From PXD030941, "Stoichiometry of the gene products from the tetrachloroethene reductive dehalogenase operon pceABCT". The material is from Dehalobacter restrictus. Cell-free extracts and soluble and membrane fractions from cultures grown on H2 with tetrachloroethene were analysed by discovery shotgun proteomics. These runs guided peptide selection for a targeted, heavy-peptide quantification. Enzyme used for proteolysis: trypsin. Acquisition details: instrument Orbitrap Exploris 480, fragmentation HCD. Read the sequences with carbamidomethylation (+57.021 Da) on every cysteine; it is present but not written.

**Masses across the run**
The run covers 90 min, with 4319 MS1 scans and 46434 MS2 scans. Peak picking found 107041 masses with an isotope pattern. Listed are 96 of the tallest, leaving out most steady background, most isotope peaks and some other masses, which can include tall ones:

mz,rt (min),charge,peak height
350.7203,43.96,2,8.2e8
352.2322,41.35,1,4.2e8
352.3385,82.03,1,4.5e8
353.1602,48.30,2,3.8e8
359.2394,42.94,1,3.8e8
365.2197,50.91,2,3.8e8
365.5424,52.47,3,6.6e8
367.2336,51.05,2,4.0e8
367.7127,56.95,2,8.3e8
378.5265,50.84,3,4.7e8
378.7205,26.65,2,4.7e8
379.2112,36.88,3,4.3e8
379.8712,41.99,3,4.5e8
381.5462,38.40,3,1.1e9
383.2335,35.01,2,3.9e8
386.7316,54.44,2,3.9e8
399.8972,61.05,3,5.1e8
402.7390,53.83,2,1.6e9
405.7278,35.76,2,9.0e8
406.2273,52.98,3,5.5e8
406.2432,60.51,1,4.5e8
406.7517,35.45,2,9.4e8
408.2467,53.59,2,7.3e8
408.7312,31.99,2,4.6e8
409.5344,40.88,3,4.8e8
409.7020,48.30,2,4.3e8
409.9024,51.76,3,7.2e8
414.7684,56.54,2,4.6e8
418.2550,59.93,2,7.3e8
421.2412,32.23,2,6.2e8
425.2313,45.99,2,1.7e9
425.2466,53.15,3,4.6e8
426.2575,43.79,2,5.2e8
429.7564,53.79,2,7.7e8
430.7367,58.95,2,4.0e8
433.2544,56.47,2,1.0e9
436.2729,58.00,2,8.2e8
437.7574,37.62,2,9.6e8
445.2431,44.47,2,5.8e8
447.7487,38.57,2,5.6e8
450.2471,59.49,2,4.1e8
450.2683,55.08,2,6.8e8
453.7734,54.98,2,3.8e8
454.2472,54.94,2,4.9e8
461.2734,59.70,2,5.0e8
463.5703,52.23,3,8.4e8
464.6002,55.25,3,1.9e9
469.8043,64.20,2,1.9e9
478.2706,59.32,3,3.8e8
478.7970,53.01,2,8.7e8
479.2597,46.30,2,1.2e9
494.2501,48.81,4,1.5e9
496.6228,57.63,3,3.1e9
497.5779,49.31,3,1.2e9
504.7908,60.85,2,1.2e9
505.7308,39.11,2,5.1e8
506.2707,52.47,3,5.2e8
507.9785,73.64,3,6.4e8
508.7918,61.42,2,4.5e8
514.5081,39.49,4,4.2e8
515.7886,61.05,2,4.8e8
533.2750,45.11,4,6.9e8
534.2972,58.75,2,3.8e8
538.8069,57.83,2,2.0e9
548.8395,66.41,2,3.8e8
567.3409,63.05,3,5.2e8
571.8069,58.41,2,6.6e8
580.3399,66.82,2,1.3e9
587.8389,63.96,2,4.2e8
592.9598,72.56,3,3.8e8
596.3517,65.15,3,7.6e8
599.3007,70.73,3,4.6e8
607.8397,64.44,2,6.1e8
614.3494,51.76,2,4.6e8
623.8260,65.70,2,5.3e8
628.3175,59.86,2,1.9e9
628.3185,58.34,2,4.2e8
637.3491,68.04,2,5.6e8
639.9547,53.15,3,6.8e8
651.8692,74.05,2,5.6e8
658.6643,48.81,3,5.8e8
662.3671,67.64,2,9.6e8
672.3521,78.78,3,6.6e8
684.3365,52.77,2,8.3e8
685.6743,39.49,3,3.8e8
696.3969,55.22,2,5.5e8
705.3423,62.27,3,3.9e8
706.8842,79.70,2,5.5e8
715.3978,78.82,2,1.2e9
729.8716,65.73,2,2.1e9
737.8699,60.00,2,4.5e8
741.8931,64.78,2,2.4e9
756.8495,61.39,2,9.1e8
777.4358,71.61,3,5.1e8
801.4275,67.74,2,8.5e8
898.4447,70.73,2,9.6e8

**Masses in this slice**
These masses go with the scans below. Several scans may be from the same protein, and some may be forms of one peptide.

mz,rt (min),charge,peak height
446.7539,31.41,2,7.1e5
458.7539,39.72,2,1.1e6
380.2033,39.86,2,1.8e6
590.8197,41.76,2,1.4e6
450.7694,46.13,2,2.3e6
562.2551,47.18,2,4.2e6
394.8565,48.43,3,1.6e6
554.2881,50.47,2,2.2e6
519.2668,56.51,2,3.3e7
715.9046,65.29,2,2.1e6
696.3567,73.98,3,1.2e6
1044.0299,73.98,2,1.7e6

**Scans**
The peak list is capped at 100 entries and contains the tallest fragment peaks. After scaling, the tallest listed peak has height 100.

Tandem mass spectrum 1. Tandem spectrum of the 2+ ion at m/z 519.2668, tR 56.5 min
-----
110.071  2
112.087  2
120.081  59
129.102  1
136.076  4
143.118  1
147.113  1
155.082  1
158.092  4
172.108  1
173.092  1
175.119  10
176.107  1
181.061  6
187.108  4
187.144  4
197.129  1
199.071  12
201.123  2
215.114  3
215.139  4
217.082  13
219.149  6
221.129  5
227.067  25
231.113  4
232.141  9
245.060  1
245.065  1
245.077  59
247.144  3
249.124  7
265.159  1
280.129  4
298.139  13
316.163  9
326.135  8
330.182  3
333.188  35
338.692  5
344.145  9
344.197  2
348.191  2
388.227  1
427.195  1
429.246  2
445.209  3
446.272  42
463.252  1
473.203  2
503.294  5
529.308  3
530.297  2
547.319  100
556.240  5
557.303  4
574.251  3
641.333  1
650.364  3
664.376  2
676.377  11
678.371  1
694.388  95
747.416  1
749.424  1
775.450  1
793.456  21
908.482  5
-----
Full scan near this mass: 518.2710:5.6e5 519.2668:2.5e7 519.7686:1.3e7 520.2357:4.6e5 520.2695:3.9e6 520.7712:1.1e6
Ions assigned:
175.12: y1 +R
232.14: y2 +G
333.19: y3 +T
446.27: y4 +I
547.32: y5 +T
694.39: y6 +F
793.46: y7 +V
908.48: y8 +D
245.08: b2 +ED
344.15: b3 +V
158.09: y1-NH3
215.11: y2-NH3
316.16: y3-NH3
429.25: y4-NH3
529.31: y5-H2O
530.30: y5-NH3
265.16: y5-H2O++
676.38: y6-H2O
338.69: y6-H2O++
775.45: y7-H2O
388.23: y7-H2O++
227.07: b2-H2O
326.14: b3-H2O
473.20: b4-H2O
574.25: b5-H2O
217.08: a2
187.14: int TI-CO
197.13: int TI-H2O
215.14: int TI
219.15: int VF-CO
221.13: int FT-CO
231.11: int FT-H2O
247.14: int VF
249.12: int FT
330.18: int VFT-H2O
348.19: int VFT
463.25: int FTIT
112.09: imm R-NH3
120.08: imm F
Candidate: EDVFTITGR [0.99]

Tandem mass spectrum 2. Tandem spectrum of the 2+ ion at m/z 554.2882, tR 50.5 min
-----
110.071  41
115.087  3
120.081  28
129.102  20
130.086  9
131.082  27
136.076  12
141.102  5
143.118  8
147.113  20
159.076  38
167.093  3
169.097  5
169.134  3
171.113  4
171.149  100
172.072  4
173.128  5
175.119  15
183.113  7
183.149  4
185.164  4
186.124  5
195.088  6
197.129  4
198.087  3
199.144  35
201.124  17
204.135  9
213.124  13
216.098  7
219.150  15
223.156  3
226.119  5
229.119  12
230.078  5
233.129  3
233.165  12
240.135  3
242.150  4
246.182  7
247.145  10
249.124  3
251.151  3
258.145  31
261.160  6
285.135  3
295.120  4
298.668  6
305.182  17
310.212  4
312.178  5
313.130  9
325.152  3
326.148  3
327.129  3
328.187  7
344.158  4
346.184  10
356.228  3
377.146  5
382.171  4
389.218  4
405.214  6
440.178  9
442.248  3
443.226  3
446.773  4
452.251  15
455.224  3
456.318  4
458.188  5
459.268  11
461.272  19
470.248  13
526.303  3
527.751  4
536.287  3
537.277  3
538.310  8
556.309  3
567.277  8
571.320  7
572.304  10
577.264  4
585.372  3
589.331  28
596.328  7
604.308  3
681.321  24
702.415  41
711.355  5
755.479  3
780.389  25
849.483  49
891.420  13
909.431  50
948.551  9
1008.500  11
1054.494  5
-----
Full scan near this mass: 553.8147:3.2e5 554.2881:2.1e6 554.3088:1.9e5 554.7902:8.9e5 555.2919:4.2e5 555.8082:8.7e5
Ions assigned:
147.11: y1 +K
204.14: y2 +G
305.18: y3 +T
452.25: y4 +F
567.28: y5 +D
681.32: y6 +N
780.39: y7 +V
909.43: y8 +E
455.22: y8++
1008.50: y9 +V
199.14: b2 +VV
328.19: b3 +E
129.10: y1-H2O
130.09: y1-NH3
186.12: y2-H2O
891.42: y8-H2O
171.15: a2
377.15: int NDF
458.19: int EVND
120.08: imm F
Candidate: VVEVNDFTGK [0.99]
Source protein: HypC/HybG/HupF family hydrogenase formation chaperone (hypC, A0A857DJL4)
Probable second peptide in the scan: SAVFIQSQVK (2+), giving b2 159.08, y2 246.18, b3 258.15, b4 405.21, y4 461.27, y5 589.33, y6 702.42, y7 849.48, y8 948.55

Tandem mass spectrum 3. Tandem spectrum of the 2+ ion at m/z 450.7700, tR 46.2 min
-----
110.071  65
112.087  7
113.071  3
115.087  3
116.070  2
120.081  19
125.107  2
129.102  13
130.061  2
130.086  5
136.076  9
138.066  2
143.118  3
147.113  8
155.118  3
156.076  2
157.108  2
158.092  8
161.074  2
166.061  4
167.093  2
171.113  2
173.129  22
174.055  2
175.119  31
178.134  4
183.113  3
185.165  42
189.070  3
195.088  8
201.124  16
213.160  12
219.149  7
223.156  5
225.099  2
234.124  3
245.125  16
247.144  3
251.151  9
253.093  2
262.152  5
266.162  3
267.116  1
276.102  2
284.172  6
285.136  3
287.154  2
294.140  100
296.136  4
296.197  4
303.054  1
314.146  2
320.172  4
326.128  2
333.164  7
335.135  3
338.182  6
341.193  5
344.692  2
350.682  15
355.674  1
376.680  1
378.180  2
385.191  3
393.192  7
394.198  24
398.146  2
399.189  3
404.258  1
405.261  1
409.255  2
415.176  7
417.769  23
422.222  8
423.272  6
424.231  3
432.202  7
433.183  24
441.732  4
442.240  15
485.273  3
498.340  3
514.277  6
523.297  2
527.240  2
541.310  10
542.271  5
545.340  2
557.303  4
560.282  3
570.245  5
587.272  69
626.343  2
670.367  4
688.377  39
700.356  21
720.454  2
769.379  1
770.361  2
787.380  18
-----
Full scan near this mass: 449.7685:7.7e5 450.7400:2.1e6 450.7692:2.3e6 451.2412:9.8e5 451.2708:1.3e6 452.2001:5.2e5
Ions assigned:
147.11: y1 +K
284.17: y2 +H
341.19: y3 +G
442.24: y4 +T
541.31: y5 +V
688.38: y6 +F
344.69: y6++
213.16: b2 +LV
129.10: y1-H2O
130.09: y1-NH3
266.16: y2-H2O
424.23: y4-H2O
523.30: y5-H2O
262.15: y5-H2O++
670.37: y6-H2O
185.17: a2
296.14: int TGH
110.07: imm H
120.08: imm F
Candidate: LVFVTGHK [0.98]
Source protein: inorganic diphosphatase (GQ588_13840, A0A857DK35)

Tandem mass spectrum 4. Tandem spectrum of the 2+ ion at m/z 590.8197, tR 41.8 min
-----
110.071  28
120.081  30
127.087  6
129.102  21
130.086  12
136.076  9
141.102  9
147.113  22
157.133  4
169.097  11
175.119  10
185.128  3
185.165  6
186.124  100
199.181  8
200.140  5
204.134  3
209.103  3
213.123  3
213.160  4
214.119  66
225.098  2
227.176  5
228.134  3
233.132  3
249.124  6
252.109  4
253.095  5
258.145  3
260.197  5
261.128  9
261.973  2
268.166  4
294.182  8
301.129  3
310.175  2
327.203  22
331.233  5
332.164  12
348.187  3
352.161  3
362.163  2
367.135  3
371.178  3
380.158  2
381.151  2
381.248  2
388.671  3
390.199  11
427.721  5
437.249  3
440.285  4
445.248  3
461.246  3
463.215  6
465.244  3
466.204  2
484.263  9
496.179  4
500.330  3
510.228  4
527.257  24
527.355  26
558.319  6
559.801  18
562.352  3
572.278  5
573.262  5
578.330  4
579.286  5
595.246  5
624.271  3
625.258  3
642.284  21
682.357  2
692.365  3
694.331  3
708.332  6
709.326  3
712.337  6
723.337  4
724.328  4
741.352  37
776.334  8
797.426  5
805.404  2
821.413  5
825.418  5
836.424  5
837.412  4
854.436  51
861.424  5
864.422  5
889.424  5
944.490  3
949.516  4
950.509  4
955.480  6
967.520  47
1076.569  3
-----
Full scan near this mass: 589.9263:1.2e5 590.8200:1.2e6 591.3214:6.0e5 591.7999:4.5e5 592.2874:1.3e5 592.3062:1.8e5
Ions assigned:
147.11: y1 +K
390.20: y3 +NE
527.26: y4 +H
642.28: y5 +D
741.35: y6 +V
371.18: y6++
854.44: y7 +L
427.72: y7++
967.52: y8 +I
484.26: y8++
214.12: b2 +NV
327.20: b3 +I
440.29: b4 +L
129.10: y1-H2O
130.09: y1-NH3
258.15: y2-H2O
510.23: y4-NH3
624.27: y5-H2O
625.26: y5-NH3
723.34: y6-H2O
724.33: y6-NH3
836.42: y7-H2O
837.41: y7-NH3
949.52: y8-H2O
310.18: b3-NH3
186.12: a2
185.17: int VI-CO
199.18: int IL-CO
213.16: int VI
225.10: int DH-CO
227.18: int IL
252.11: int HN
253.10: int DH
352.16: int VDH
367.14: int DHN
381.15: int HNE
465.24: int LVDH
466.20: int VDHN
496.18: int DHNE
110.07: imm H
Candidate: NVILVDHNEK [0.99]
Source protein: inorganic diphosphatase (GQ588_13840, A0A857DK35)

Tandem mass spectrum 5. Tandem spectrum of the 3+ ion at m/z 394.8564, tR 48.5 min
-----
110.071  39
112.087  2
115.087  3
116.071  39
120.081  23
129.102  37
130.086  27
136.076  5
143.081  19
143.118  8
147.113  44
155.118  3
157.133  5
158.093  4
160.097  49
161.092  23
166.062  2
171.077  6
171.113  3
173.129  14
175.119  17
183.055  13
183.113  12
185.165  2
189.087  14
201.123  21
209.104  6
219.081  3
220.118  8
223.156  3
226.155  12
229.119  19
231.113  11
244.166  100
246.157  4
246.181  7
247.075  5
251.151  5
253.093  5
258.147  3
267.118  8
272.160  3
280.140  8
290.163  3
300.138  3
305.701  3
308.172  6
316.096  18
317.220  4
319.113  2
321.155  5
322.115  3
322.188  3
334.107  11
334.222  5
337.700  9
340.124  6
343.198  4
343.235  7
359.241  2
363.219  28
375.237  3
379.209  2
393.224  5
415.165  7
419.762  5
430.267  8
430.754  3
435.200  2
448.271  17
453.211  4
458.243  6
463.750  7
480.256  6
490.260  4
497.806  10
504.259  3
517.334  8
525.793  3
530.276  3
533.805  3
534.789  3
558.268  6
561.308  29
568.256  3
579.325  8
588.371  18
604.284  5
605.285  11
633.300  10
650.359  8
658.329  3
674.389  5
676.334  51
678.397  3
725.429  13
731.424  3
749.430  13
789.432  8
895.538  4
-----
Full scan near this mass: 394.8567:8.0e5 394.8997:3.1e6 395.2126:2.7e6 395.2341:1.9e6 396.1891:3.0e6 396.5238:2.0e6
Ions assigned: no assignments
Candidate: unidentified

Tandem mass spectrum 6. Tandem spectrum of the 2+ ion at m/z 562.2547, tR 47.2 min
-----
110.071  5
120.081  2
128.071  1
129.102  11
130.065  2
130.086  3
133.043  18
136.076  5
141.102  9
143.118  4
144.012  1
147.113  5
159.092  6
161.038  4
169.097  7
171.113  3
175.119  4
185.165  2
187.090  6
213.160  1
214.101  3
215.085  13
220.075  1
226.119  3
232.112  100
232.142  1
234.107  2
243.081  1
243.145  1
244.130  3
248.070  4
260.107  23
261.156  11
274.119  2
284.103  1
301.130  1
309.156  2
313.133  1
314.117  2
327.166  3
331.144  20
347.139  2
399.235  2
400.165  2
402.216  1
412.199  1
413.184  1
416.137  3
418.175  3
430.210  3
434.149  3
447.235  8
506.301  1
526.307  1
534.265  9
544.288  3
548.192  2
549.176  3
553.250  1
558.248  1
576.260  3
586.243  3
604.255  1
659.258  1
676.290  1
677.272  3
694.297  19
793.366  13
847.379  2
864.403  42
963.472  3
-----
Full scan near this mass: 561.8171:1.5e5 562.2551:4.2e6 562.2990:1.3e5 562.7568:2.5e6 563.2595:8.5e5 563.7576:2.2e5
Ions assigned: no assignments
Candidate: unidentified

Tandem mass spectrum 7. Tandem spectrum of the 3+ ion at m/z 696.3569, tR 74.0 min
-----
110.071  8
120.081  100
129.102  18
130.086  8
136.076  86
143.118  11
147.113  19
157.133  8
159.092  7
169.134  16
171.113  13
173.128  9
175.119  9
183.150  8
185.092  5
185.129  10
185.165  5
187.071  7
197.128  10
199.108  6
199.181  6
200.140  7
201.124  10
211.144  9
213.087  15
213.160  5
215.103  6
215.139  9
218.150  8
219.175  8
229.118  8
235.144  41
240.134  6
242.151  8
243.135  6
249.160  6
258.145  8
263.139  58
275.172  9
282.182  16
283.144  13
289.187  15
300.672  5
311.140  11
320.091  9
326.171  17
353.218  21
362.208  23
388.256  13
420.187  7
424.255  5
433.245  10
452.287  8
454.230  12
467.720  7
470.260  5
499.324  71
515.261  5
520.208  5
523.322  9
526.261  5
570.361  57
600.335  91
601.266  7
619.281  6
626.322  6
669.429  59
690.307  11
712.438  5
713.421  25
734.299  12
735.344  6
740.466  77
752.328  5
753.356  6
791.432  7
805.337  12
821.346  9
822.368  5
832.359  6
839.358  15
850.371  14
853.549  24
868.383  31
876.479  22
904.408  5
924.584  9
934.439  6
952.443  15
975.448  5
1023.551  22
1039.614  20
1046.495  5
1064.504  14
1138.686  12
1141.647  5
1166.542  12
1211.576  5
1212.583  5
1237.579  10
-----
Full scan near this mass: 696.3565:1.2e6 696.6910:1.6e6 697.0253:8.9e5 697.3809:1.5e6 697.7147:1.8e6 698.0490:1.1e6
Ions assigned:
147.11: y1 +K
275.17: y2 +Q
388.26: y3 +L
600.34: y5 +PD
300.67: y5++
713.42: y6 +L
876.48: y7 +Y
1023.55: y8 +F
171.11: b2 +IG
753.36: b8
868.38: b9 +D
1064.50: b11 +PV
1211.58: b12 +F
129.10: y1-H2O
130.09: y1-NH3
258.15: y2-NH3
515.26: b6-H2O
735.34: b8-H2O
850.37: b9-H2O
1046.50: b11-H2O
143.12: a2
326.17: int LPD
454.23: int PDLQ
120.08: imm F
136.08: imm Y
1212.58: b12 isotope
Candidate: IGTGGFGYDPVFYLPDLQK [0.99]
Source protein: dITP/XTP pyrophosphatase (GQ588_13120, A0A857DLA5)

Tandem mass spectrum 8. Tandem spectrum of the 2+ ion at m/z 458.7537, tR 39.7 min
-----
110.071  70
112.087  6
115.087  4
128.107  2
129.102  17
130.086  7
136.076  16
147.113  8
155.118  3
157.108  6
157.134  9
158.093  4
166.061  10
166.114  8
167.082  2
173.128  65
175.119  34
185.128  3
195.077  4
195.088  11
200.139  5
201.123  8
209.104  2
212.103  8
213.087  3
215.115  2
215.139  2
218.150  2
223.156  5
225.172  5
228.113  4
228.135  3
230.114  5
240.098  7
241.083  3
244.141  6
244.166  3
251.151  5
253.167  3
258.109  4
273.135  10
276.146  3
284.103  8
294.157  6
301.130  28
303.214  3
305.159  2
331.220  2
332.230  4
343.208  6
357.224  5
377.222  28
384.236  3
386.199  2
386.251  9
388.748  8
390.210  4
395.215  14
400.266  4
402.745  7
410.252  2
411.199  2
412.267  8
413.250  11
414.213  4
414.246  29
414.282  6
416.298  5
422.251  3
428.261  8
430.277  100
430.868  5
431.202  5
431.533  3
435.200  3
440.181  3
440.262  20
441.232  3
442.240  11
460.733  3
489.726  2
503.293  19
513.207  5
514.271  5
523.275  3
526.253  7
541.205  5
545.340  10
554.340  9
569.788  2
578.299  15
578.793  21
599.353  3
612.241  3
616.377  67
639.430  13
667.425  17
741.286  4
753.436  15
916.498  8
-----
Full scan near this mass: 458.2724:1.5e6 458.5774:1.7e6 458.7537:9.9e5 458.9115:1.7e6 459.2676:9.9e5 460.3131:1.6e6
Ions assigned:
175.12: y1 +R
390.21: y3 +SQ
503.29: y4 +I
616.38: y5 +L
753.44: y6 +H
377.22: y6++
301.13: b2 +YH
414.21: b3 +L
157.11: y1-H2O
158.09: y1-NH3
599.35: y5-NH3
273.14: a2
916.50: p
110.07: imm H
112.09: imm R-NH3
136.08: imm Y
Candidate: YHLISQR [0.95]
Source protein: inorganic diphosphatase (GQ588_13840, A0A857DK35)

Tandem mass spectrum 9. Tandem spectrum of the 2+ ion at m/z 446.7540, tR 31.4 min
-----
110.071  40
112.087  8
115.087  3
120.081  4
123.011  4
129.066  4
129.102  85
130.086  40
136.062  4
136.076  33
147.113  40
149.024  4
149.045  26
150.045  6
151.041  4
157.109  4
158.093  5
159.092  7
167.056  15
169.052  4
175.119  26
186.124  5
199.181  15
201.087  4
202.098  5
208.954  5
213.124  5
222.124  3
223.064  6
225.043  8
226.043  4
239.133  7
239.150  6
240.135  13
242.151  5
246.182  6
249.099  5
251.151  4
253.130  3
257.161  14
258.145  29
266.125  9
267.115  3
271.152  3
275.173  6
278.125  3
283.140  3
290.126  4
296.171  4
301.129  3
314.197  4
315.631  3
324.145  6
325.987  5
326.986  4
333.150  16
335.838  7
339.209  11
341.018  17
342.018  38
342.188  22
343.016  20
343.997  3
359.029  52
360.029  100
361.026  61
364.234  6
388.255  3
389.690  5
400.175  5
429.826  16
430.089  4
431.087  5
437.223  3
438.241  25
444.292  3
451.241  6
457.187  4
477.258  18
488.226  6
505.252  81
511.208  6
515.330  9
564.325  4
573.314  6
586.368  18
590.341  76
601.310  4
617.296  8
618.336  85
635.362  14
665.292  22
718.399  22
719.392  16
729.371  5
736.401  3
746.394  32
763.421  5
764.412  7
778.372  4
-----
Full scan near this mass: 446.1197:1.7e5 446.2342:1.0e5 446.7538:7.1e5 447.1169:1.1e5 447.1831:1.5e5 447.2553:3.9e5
Ions assigned:
147.11: y1 +K
275.17: y2 +Q
388.26: y3 +L
736.40: y6 +NAY
271.15: b2 +RN
342.19: b3 +A
505.25: b4 +Y
253.13: b4++
618.34: b5 +L
746.39: b6 +Q
129.10: y1-H2O
130.09: y1-NH3
257.16: y2-H2O
258.15: y2-NH3
488.23: b4-NH3
601.31: b5-NH3
729.37: b6-NH3
314.20: a3
477.26: a4
590.34: a5
718.40: a6
438.24: p-NH3++
112.09: imm R-NH3
136.08: imm Y
Candidate: RNAYLQK [0.99]
Source protein: Pseudouridine synthase (GQ588_12650, A0A857DKF7)

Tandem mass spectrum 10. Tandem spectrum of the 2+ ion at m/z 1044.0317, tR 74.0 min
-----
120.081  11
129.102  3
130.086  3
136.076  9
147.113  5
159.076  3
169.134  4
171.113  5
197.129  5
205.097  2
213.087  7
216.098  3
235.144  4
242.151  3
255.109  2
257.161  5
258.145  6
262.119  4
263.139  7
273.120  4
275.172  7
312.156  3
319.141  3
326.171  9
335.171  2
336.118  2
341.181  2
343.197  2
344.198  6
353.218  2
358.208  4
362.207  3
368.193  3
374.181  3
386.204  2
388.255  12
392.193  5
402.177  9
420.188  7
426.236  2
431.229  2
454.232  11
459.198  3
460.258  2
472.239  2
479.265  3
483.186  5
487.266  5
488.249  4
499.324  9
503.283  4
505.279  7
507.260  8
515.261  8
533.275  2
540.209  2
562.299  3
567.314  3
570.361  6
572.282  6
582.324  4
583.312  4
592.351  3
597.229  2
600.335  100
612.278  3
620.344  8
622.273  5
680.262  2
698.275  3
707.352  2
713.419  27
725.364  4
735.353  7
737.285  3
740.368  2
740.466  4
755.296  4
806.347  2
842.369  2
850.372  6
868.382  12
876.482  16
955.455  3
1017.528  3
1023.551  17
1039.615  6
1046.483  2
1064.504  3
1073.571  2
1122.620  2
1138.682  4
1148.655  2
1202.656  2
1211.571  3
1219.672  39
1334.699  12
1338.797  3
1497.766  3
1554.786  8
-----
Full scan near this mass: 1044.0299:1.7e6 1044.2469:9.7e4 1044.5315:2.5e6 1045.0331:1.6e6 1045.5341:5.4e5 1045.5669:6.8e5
Same neutral mass as scan 7, at another charge and at about the same time. Recurring here: scan 7's b12, y1, y2, y3, y5, y6, y7 and y8.
Ions assigned:
147.11: y1 +K
275.17: y2 +Q
388.26: y3 +L
503.28: y4 +D
600.34: y5 +P
713.42: y6 +L
876.48: y7 +Y
1023.55: y8 +F
1122.62: y9 +V
1219.67: y10 +P
1334.70: y11 +D
1497.77: y12 +Y
1554.79: y13 +G
171.11: b2 +IG
386.20: b5 +TGG
533.28: b6 +F
868.38: b9 +GYD
1064.50: b11 +PV
1211.57: b12 +F
129.10: y1-H2O
130.09: y1-NH3
257.16: y2-H2O
258.15: y2-NH3
582.32: y5-H2O
583.31: y5-NH3
1202.66: y10-NH3
368.19: b5-H2O
515.26: b6-H2O
572.28: b7-H2O
735.35: b8-H2O
850.37: b9-H2O
358.21: a5
505.28: a6
159.08: int GT
169.13: int PV-CO
197.13: int PV
205.10: int GF
213.09: int DP
216.10: int GTG
242.15: int LQ
262.12: int GGF
273.12: int GTGG
312.16: int DPV
319.14: int GGFG
326.17: int LPD
336.12: int GYD
344.20: int PVF
454.23: int PDLQ
483.19: int FGYD
507.26: int PVFY
620.34: int PVFYL
120.08: imm F
136.08: imm Y
Candidate: IGTGGFGYDPVFYLPDLQK [0.99]
Source protein: dITP/XTP pyrophosphatase (GQ588_13120, A0A857DLA5)

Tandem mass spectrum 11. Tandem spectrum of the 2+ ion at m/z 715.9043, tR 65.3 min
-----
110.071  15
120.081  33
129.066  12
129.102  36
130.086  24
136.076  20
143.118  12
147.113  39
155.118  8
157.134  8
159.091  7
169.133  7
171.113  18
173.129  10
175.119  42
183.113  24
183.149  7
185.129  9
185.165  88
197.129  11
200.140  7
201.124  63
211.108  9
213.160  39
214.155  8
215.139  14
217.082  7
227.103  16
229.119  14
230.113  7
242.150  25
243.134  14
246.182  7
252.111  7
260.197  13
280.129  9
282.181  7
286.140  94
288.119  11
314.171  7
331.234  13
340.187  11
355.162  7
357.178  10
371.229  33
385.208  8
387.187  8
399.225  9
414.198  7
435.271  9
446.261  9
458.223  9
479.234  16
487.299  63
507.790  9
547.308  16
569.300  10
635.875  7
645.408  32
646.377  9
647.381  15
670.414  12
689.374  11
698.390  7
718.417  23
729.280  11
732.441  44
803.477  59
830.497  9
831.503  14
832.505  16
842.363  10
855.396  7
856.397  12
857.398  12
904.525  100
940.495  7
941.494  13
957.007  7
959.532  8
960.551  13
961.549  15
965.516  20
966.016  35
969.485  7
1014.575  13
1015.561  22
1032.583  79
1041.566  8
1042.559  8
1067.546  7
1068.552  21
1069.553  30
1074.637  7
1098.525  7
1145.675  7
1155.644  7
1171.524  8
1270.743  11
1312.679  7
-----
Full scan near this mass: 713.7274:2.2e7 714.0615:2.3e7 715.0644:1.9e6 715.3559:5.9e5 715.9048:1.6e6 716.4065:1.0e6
Ions assigned:
175.12: y1 +R
435.27: y3 +FL
645.41: y5 +PI
732.44: y6 +S
803.48: y7 +A
904.53: y8 +T
1032.58: y9 +Q
1145.68: y10 +I
171.11: b2 +LG
286.14: b3 +D
399.23: b4 +I
1014.58: y9-H2O
1015.56: y9-NH3
507.79: y9-H2O++
143.12: a2
371.23: a4
357.18: int DIQ
414.20: int GDIQ
458.22: int DIQT
120.08: imm F
Candidate: LGDIQTASPIFLR [0.99]
Source protein: inorganic diphosphatase (GQ588_13840, A0A857DK35)

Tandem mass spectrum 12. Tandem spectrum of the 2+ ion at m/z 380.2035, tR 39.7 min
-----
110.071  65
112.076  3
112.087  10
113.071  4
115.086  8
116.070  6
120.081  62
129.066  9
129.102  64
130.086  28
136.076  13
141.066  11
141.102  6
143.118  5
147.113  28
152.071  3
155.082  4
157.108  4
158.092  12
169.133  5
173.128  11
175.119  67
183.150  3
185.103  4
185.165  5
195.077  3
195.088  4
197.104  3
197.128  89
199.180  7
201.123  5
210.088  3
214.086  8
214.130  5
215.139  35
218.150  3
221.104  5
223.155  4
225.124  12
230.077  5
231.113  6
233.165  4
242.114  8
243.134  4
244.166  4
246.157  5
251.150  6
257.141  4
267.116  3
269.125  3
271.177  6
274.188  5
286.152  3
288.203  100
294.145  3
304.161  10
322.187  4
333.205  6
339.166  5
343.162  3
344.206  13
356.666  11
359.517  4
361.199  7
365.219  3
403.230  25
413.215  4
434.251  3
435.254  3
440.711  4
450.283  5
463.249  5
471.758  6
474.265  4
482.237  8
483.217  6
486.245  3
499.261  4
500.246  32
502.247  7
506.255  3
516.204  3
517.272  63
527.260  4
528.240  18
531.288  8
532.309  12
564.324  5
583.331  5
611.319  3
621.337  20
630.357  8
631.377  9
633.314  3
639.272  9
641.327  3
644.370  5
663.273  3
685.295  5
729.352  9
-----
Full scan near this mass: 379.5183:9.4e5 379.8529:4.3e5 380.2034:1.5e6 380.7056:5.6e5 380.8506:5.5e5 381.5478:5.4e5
Ions assigned: no assignments
Candidate: unassigned

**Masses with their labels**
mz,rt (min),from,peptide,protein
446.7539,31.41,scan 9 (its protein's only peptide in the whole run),RNAYLQK,Pseudouridine synthase (A0A857DKF7) (rests on one peptide)
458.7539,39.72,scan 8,YHLISQR,inorganic diphosphatase (A0A857DK35)
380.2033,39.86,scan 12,unknown,-
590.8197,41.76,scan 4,NVILVDHNEK,inorganic diphosphatase (A0A857DK35)
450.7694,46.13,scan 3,LVFVTGHK,inorganic diphosphatase (A0A857DK35)
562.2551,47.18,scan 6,unknown,-
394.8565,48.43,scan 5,unknown,-
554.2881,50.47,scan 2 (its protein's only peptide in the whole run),VVEVNDFTGK,hypC (rests on one peptide)
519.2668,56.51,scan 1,EDVFTITGR,-
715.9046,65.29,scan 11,LGDIQTASPIFLR,inorganic diphosphatase (A0A857DK35)
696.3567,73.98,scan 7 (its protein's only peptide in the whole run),IGTGGFGYDPVFYLPDLQK,dITP/XTP pyrophosphatase (A0A857DLA5) (rests on one peptide)
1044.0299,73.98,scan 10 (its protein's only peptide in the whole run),IGTGGFGYDPVFYLPDLQK,dITP/XTP pyrophosphatase (A0A857DLA5) (rests on one peptide)

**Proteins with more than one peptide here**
- Scans 3, 4, 8 and 11: 4 peptides of inorganic diphosphatase (GQ588_13840, A0A857DK35). These scans cover residues 4-11, 296-302, 305-314 and 335-347 of its 545 residues.